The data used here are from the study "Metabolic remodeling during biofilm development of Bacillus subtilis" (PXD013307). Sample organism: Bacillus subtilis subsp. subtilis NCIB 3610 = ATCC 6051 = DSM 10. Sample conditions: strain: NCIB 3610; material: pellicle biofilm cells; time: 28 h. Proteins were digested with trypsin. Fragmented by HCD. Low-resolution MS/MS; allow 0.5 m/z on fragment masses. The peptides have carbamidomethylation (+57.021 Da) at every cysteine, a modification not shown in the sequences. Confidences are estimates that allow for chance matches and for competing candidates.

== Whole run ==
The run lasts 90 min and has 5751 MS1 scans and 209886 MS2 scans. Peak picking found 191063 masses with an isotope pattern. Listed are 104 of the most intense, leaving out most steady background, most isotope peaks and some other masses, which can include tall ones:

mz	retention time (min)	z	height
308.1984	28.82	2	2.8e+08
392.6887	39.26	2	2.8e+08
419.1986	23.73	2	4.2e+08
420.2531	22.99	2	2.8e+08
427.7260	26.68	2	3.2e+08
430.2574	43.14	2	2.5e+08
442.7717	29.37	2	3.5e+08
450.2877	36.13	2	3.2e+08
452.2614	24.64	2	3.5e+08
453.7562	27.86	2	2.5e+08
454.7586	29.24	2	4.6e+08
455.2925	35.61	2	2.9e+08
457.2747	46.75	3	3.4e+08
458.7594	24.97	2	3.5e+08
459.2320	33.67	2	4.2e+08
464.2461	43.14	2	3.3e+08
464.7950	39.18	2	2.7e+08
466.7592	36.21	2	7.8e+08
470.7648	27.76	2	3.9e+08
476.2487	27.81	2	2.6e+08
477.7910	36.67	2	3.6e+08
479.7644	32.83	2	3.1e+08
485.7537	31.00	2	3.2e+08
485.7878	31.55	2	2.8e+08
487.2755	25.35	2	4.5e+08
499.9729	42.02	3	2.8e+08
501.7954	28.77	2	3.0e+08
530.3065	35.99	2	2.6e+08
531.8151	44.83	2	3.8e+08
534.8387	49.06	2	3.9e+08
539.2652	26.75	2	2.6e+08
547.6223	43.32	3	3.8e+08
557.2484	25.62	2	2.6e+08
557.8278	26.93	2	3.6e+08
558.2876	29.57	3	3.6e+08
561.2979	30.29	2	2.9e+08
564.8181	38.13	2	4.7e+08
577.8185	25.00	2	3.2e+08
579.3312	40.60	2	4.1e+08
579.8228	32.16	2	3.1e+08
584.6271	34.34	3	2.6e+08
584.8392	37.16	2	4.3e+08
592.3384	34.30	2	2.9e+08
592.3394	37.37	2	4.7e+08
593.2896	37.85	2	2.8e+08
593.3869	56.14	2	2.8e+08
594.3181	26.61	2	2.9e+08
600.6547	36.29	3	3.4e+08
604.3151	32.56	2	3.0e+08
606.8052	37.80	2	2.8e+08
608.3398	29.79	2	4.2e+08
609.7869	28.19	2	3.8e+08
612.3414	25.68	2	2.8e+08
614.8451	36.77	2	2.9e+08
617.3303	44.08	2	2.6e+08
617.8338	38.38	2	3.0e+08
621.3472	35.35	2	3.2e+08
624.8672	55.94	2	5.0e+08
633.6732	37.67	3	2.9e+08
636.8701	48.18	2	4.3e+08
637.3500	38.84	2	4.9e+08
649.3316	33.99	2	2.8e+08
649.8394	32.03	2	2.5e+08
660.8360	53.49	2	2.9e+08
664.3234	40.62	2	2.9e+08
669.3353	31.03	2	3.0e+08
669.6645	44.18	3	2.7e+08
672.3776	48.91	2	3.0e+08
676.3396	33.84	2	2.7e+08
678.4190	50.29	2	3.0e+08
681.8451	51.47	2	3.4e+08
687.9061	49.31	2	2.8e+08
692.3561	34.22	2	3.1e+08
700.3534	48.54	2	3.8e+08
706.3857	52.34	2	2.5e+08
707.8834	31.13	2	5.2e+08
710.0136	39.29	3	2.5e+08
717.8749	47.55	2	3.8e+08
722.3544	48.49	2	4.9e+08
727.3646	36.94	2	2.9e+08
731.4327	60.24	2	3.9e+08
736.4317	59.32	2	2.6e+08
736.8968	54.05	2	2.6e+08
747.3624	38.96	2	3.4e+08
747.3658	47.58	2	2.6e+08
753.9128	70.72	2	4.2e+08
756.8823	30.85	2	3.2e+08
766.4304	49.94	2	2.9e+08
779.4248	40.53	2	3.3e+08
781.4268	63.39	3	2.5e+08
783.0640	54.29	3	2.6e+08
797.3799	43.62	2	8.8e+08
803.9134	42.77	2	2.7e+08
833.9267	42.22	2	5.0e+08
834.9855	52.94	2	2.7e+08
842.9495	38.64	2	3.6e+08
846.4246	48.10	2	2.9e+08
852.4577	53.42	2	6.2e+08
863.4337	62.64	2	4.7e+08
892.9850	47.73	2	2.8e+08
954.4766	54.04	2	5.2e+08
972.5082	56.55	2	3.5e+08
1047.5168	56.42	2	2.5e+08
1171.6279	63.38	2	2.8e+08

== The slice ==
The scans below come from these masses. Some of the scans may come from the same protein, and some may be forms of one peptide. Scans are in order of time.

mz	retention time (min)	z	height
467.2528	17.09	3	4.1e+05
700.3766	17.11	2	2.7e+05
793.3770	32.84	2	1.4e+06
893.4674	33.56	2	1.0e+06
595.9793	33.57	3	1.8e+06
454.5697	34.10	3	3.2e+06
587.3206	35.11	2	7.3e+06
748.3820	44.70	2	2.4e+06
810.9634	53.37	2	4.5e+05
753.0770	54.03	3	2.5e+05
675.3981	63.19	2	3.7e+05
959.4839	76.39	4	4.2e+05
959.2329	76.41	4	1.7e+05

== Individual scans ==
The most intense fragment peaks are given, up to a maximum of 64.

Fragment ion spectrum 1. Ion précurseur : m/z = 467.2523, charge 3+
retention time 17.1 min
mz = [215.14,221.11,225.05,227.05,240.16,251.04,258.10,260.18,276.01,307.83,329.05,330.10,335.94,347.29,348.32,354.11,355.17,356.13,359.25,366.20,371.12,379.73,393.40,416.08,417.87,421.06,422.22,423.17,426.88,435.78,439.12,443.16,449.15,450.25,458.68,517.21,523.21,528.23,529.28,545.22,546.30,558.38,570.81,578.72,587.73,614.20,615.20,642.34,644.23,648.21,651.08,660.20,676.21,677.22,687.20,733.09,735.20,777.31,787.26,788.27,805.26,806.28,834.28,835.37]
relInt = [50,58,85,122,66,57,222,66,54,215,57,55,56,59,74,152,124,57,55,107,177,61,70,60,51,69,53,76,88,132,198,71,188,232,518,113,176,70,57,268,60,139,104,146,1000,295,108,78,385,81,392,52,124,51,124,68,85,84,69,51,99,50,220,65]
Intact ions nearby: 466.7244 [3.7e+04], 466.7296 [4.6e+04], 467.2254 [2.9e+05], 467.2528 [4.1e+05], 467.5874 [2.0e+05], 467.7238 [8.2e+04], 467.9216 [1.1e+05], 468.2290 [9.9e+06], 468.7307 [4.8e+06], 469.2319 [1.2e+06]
Possible sequences:
1) VGKKDEEPEQIK (0.99)
Protein: NADH dehydrogenase-like protein YumB (yumB, O05267)
Peak labels: 260.18 [y2] | 307.83 [y5++] | 517.21 [y4] | 528.23 [b5] | 558.38 [y9++] | 570.81 [b10++] | 614.20 [y5] | 615.20 [y5 iso1] | 651.08 [y11++]

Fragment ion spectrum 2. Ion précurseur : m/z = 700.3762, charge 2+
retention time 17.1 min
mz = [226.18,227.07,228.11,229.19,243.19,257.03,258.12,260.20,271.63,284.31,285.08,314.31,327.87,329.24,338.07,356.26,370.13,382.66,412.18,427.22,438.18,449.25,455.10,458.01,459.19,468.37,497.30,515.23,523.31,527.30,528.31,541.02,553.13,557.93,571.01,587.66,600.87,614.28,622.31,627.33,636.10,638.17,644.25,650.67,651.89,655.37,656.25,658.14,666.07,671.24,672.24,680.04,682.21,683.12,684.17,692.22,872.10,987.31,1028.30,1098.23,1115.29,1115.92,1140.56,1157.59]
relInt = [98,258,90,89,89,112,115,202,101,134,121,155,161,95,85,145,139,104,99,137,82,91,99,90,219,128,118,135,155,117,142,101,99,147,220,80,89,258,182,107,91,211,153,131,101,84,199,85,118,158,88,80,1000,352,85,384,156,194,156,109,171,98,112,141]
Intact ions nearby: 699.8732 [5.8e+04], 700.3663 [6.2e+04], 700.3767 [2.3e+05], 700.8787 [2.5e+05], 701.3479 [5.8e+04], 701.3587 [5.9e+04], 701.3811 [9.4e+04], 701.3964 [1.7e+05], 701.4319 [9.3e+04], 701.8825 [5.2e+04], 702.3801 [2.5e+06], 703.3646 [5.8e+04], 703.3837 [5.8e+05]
Same neutral mass as scan 1, in a different charge state and at about the same time. The peaks in common include that scan's b5, y2 and y5.
Possible sequences:
1) VGKKDEEPEQIK (0.99)
Protein: NADH dehydrogenase-like protein YumB (yumB, O05267)
Peak labels: 257.03 [a3] | 260.20 [y2] | 370.13 [y3-H2O] | 528.31 [b5] | 614.28 [y5] | 622.31 [y10++] | 692.22 [precursor-NH3++] | 987.31 [y8] | 1115.29 [y9] | 1140.56 [b10]

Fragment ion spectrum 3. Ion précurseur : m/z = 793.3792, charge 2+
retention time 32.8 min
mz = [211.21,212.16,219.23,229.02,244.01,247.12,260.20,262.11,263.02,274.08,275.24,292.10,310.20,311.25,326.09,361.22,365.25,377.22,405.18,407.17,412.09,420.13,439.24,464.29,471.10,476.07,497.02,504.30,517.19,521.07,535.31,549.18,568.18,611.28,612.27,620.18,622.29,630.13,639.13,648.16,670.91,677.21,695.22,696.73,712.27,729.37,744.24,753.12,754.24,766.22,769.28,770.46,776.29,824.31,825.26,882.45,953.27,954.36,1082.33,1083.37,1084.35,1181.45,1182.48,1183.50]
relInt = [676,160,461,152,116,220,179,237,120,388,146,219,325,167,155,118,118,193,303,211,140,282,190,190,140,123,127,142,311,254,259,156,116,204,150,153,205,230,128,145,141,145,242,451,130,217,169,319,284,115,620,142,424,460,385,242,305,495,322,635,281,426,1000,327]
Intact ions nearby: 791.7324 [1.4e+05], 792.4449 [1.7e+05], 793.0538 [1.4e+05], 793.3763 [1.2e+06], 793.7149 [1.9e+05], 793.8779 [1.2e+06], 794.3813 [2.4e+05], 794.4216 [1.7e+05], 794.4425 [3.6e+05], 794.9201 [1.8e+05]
Possible sequences:
1) GHPIVEEAGFENMR (0.99)
Protein: NADH dehydrogenase-like protein YumB (yumB, O05267)
Peak labels: 274.08 [b3-H2O] | 292.10 [b3] | 377.22 [a4] | 405.18 [b4] | 420.13 [y3] | 504.30 [b5] | 549.18 [y4] | 696.73 [y12++] | 744.24 [b7-H2O] | 753.12 [y6] | 824.31 [y7] | 953.27 [y8] | 1082.33 [y9] | 1181.45 [y10]

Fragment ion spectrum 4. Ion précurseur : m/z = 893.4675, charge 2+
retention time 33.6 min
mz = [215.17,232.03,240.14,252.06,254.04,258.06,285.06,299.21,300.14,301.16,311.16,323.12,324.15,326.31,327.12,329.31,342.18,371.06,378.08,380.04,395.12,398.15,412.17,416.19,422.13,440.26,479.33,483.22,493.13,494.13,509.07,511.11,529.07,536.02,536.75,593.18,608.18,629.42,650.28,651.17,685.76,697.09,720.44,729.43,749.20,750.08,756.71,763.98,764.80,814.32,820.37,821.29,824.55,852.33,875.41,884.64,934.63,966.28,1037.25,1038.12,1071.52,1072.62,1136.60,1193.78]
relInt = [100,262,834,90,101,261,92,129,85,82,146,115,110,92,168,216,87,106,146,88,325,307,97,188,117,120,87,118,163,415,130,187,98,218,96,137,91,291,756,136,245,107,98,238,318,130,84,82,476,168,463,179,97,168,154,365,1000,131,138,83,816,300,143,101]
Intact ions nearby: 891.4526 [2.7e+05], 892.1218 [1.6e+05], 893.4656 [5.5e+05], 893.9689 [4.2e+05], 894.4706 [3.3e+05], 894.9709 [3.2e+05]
Possible sequences:
1) GTVASLGEHNAVGVVYGR (0.99)
Protein: NADH dehydrogenase-like protein YumB (yumB, O05267)
Peak labels: 232.03 [y2] | 240.14 [b3-H2O] | 258.06 [b3] | 311.16 [b4-H2O] | 378.08 [y3-NH3] | 395.12 [y3] | 398.15 [b5-H2O] | 416.19 [b5] | 494.13 [y4] | 511.11 [b6-H2O] | 529.07 [b6] | 593.18 [y5] | 629.42 [y12++] | 650.28 [y6] | 651.17 [y6 iso1] | 685.76 [y13++] | 729.43 [y14++] | 749.20 [y7] | 750.08 [y7 iso1] | 764.80 [y15++] | 814.32 [y16++] | 820.37 [y8] | 821.29 [y8 iso1] | 852.33 [b9] | 884.64 [precursor-H2O++] | 934.63 [y9] | 966.28 [b10] | 1071.52 [y10] | 1072.62 [y10 iso1] | 1136.60 [b12]

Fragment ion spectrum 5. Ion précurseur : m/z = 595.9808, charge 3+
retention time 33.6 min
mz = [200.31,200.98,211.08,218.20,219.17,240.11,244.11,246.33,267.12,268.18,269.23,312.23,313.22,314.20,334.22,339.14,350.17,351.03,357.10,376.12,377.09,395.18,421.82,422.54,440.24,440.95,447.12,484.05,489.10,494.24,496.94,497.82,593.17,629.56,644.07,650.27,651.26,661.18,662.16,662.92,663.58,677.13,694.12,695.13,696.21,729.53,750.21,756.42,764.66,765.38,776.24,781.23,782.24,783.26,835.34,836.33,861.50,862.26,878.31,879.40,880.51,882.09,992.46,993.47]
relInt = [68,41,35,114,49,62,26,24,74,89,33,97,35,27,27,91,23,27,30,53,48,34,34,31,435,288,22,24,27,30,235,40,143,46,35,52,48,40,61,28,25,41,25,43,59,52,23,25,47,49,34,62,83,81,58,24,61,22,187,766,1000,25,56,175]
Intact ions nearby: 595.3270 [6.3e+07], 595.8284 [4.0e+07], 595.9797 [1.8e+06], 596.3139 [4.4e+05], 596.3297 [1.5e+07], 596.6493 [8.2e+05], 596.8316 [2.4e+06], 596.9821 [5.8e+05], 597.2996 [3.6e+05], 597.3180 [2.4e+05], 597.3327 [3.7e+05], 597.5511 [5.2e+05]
Same neutral mass as scan 4, in a different charge state and at about the same time. Shared peaks include scan 4's y3, y4, y5, y6, y12++ and y14++.
Possible sequences:
1) GTVASLGEHNAVGVVYGR (0.90)
Protein: NADH dehydrogenase-like protein YumB (yumB, O05267)
Peak labels: 240.11 [b3-H2O] | 395.18 [y3] | 494.24 [y4] | 593.17 [y5] | 629.56 [y12++] | 650.27 [y6] | 729.53 [y14++]

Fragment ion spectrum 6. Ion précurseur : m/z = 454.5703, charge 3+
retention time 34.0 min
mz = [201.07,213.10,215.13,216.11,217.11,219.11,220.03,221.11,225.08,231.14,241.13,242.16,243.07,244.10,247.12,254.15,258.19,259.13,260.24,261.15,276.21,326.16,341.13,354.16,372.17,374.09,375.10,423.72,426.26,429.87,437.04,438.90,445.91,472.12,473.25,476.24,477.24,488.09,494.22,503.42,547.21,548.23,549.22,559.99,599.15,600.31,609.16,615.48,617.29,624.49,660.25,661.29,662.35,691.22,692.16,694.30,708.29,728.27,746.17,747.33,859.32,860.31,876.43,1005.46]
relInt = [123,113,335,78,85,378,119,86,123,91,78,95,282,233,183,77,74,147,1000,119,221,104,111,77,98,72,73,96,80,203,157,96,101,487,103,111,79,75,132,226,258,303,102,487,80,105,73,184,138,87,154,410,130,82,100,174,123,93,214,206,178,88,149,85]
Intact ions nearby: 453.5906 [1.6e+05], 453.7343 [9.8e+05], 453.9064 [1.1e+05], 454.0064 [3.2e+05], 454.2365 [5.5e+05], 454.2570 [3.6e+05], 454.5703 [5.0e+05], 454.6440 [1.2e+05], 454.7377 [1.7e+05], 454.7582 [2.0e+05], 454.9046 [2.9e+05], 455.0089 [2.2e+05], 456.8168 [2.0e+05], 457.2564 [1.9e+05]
Possible sequences:
1) GGELEEFKPDIK (0.99)
Protein: NADH dehydrogenase-like protein YumB (yumB, O05267)
Peak labels: 242.16 [y2-H2O] | 260.24 [y2] | 374.09 [y6++] | 375.10 [y3] | 438.90 [y7++] | 445.91 [b8++] | 472.12 [y4] | 473.25 [y4 iso1] | 494.22 [b9++ or y8-H2O++] | 503.42 [y8++] | 559.99 [y9++] | 599.15 [b11-H2O++] | 600.31 [y5] | 624.49 [y10++] | 876.43 [y7] | 1005.46 [y8]

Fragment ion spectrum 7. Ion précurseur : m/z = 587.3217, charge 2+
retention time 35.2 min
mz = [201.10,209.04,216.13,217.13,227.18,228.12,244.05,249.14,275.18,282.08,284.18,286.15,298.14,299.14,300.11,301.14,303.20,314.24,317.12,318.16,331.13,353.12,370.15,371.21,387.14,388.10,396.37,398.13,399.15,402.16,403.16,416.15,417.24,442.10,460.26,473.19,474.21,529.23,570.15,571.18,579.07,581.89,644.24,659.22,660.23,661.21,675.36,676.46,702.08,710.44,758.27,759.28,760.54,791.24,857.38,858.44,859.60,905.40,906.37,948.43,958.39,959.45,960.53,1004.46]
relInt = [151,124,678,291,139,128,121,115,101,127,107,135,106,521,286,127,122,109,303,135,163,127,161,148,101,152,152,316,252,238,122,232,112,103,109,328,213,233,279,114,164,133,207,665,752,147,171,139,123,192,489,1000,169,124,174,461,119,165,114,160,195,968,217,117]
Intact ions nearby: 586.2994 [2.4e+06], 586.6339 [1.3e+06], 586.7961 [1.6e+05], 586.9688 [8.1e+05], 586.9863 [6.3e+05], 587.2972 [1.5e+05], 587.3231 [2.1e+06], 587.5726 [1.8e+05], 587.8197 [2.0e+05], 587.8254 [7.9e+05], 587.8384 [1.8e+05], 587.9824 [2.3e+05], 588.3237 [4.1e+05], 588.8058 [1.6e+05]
Possible sequences:
1) SQTVVWAAGVR (0.99)
Protein: NADH dehydrogenase-like protein YumB (yumB, O05267)
Peak labels: 216.13 [b2] | 299.14 [b3-H2O] | 317.12 [b3] | 331.13 [y3] | 388.10 [a4] | 398.13 [b4-H2O] | 402.16 [y4] | 416.15 [b4] | 473.19 [y5] | 659.22 [y6] | 758.27 [y7] | 857.38 [y8] | 958.39 [y9]

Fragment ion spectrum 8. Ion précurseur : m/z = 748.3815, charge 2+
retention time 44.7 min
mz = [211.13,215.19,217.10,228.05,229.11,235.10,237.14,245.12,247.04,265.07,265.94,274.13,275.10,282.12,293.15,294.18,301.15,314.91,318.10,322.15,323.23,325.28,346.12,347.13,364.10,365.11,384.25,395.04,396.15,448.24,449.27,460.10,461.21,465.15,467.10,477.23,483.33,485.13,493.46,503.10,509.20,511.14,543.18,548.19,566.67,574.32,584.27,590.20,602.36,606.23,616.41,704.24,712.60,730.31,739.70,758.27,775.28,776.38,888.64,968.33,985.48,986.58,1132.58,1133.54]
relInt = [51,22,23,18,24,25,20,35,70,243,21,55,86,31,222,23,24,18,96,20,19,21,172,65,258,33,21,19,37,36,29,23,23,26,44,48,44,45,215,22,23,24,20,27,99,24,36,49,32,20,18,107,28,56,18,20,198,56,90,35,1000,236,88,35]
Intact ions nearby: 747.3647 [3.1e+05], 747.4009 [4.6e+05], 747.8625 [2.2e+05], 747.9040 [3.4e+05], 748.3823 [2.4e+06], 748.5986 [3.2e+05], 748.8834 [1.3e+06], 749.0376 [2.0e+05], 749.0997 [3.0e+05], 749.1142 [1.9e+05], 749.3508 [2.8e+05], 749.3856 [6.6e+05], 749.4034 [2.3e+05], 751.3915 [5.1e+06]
Possible sequences:
1) EYAFPIANINTSR (0.99)
Protein: NADH dehydrogenase-like protein YumB (yumB, O05267)
Peak labels: 245.12 [y2-NH3] | 265.07 [a2] | 275.10 [b2-H2O] | 293.15 [b2] | 346.12 [b3-H2O or y3-NH3] | 364.10 [b3] | 365.11 [b3 iso1] | 460.10 [y4-NH3] | 477.23 [y4] | 493.46 [y9++] | 511.14 [b4] | 566.67 [y10++] | 602.36 [y11++] | 704.24 [y6] | 775.28 [y7] | 776.38 [y7 iso1] | 888.64 [y8] | 985.48 [y9] | 986.58 [y9 iso1] | 1132.58 [y10]

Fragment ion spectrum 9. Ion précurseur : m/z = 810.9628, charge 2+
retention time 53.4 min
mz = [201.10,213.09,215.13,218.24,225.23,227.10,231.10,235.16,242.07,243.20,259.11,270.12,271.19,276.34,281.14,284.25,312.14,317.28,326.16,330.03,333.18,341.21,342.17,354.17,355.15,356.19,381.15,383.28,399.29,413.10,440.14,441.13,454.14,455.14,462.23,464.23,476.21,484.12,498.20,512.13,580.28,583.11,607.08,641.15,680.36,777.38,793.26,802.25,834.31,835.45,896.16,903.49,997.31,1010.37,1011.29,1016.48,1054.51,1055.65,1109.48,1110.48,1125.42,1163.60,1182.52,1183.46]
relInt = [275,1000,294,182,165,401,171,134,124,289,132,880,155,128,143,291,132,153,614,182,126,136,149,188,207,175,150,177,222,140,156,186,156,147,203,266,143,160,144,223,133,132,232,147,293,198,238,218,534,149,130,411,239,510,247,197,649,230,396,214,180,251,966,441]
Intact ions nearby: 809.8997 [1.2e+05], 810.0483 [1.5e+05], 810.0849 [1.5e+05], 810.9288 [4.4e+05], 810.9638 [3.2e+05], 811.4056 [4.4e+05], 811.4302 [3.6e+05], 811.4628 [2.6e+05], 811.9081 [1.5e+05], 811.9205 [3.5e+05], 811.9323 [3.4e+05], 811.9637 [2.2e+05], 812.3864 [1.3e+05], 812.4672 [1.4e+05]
Possible sequences:
1) IVILGAGYGGLMTVTR (0.99)
Protein: NADH dehydrogenase-like protein YumB (yumB, O05267)
Peak labels: 213.09 [b2] | 259.11 [y2-NH3] | 326.16 [b3] | 476.21 [y4] | 777.38 [y7] | 834.31 [y8] | 835.45 [y8 iso1] | 997.31 [y9] | 1054.51 [y10] | 1055.65 [y10 iso1] | 1125.42 [y11] | 1182.52 [y12] | 1183.46 [y12 iso1]

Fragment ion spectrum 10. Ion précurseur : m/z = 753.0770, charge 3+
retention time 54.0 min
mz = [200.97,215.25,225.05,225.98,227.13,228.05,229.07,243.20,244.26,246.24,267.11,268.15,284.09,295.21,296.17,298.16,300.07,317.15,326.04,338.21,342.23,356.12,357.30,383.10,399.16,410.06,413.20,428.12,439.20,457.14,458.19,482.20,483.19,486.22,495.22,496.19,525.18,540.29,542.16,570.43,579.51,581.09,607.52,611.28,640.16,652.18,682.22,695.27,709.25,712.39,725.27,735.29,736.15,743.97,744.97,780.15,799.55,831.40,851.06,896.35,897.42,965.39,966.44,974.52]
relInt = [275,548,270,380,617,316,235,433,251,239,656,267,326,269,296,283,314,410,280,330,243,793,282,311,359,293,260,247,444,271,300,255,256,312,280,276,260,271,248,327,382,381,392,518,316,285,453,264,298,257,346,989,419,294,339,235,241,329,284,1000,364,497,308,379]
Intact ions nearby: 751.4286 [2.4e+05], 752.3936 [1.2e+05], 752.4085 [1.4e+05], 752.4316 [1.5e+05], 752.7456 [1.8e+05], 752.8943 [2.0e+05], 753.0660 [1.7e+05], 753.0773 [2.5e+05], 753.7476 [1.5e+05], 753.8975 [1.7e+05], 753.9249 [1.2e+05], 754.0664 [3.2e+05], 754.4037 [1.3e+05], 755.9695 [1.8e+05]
Possible sequences:
1) KNLVVQSANKIVAEMMADPAK (0.30)
Protein: Uncharacterized protein (J5227_08060, A0A8I2B549), if the peptide is right
Peak labels: 200.97 [y2-NH3] | 225.05 [b2-H2O] | 243.20 [b2] | 298.16 [y3-NH3] | 356.12 [b3] | 413.20 [y4-NH3] | 482.20 [y9++] | 483.19 [y5-H2O] | 542.16 [b10++] | 652.18 [y12++] | 682.22 [b6] | 709.25 [y13++] | 744.97 [y14++]

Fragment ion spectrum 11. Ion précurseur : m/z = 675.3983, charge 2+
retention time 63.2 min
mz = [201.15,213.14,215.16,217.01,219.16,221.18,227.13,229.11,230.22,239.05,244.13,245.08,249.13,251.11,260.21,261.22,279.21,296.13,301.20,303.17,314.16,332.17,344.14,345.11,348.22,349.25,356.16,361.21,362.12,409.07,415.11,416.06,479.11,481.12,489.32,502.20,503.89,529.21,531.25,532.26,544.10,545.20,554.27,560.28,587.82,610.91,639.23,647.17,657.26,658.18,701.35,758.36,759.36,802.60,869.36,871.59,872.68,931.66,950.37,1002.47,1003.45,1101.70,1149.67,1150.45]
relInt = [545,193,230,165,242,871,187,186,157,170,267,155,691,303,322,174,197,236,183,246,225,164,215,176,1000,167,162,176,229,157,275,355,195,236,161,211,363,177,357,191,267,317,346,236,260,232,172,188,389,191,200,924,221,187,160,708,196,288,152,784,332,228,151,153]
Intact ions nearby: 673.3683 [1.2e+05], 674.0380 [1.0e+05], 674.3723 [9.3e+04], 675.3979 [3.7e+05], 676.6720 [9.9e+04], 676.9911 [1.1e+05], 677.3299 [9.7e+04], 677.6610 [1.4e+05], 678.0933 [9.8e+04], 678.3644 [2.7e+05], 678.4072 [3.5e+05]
Possible sequences:
1) SLFMIGGLGLTLK (0.99)
Protein: NADH dehydrogenase-like protein YumB (yumB, O05267)
Peak labels: 201.15 [b2] | 260.21 [y2] | 348.22 [b3] | 361.21 [y3] | 479.11 [b4] | 531.25 [y5] | 701.35 [y7] | 758.36 [y8] | 759.36 [y8 iso1] | 871.59 [y9] | 872.68 [y9 iso1] | 1002.47 [y10] | 1003.45 [y10 iso1] | 1149.67 [y11]

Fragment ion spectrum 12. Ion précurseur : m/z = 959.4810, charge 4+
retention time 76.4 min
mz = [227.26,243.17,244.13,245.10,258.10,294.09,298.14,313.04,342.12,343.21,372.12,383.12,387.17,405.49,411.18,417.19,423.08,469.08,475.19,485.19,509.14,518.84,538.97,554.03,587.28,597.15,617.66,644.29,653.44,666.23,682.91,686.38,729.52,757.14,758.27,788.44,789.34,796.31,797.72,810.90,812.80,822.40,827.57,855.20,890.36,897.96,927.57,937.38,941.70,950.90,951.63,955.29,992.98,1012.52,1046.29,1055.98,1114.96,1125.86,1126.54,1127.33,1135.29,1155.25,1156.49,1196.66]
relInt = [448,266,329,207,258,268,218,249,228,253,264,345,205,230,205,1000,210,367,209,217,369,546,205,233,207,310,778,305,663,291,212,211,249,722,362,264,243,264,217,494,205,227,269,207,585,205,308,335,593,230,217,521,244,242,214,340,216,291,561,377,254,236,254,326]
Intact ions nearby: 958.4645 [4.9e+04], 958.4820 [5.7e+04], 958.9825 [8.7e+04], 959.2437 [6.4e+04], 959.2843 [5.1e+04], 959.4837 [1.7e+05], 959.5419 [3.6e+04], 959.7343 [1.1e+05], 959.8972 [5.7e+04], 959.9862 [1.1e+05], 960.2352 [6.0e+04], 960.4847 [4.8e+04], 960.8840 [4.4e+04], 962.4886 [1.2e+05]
Possible sequences:
1) IICVEAAPTVLPGFDPELVDYAVHYLEENGVEFK with an M+1 precursor (0.85)
Protein: NADH dehydrogenase-like protein YumB (yumB, O05267)
Peak labels: 227.26 [b2] | 294.09 [y2] | 387.17 [b3] | 423.08 [y3] | 597.15 [b5-H2O] | 682.91 [y11++] | 686.38 [b6] | 757.14 [b7] | 758.27 [b7 iso1] | 822.40 [y7] | 927.57 [y24+++] | 937.38 [b9-H2O] | 955.29 [b9] | 1046.29 [y9-H2O] | 1126.54 [y19++]

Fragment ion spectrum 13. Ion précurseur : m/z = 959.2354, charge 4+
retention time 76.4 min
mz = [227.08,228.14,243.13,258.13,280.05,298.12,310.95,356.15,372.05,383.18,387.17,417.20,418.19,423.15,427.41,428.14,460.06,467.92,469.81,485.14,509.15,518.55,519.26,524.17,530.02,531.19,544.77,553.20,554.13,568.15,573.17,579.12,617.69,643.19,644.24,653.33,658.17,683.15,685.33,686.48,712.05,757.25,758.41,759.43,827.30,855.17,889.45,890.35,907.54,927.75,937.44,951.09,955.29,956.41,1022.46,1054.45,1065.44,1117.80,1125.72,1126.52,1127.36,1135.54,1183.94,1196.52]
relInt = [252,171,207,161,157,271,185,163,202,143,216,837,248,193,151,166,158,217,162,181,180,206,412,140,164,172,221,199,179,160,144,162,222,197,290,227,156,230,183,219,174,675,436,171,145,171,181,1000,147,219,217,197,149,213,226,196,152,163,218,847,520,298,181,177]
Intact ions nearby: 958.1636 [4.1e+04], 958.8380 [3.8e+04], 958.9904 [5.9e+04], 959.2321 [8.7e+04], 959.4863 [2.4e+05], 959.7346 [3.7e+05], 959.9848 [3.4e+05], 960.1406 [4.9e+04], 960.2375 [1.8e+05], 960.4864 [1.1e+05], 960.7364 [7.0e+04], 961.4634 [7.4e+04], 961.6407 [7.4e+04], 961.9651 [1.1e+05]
Possible sequences:
1) IICVEAAPTVLPGFDPELVDYAVHYLEENGVEFK (0.85)
Protein: NADH dehydrogenase-like protein YumB (yumB, O05267)
Peak labels: 227.08 [b2] | 387.17 [b3] | 423.15 [y3] | 579.12 [y5] | 686.48 [b6] | 757.25 [b7] | 937.44 [b9-H2O] | 955.29 [b9] | 956.41 [y16++] | 1054.45 [b10] | 1126.52 [y19++]

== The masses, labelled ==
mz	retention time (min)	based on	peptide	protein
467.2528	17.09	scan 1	VGKKDEEPEQIK	yumB
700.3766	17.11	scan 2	VGKKDEEPEQIK	yumB
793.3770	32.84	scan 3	GHPIVEEAGFENMR	yumB
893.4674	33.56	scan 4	GTVASLGEHNAVGVVYGR	yumB
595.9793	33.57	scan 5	GTVASLGEHNAVGVVYGR	yumB
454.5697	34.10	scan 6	GGELEEFKPDIK	yumB
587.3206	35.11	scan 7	SQTVVWAAGVR	yumB
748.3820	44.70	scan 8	EYAFPIANINTSR	yumB
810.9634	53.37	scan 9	IVILGAGYGGLMTVTR	yumB
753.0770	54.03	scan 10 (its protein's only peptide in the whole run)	KNLVVQSANKIVAEMMADPAK (only a guess)	Uncharacterized protein (A0A8I2B549), if the peptide is right (rests on one peptide)
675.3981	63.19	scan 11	SLFMIGGLGLTLK	yumB
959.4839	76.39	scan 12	IICVEAAPTVLPGFDPELVDYAVHYLEENGVEFK with an M+1 precursor	yumB
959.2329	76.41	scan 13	IICVEAAPTVLPGFDPELVDYAVHYLEENGVEFK	yumB

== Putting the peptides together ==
- Scans 1, 2, 3, 4, 5, 6, 7, 8, 9, 11, 12 and 13: 9 peptides of NADH dehydrogenase-like protein YumB (yumB, O05267). These scans cover residues 8-23, 123-135, 197-230, 245-281, 340-369 and 387-399 of its 406 residues.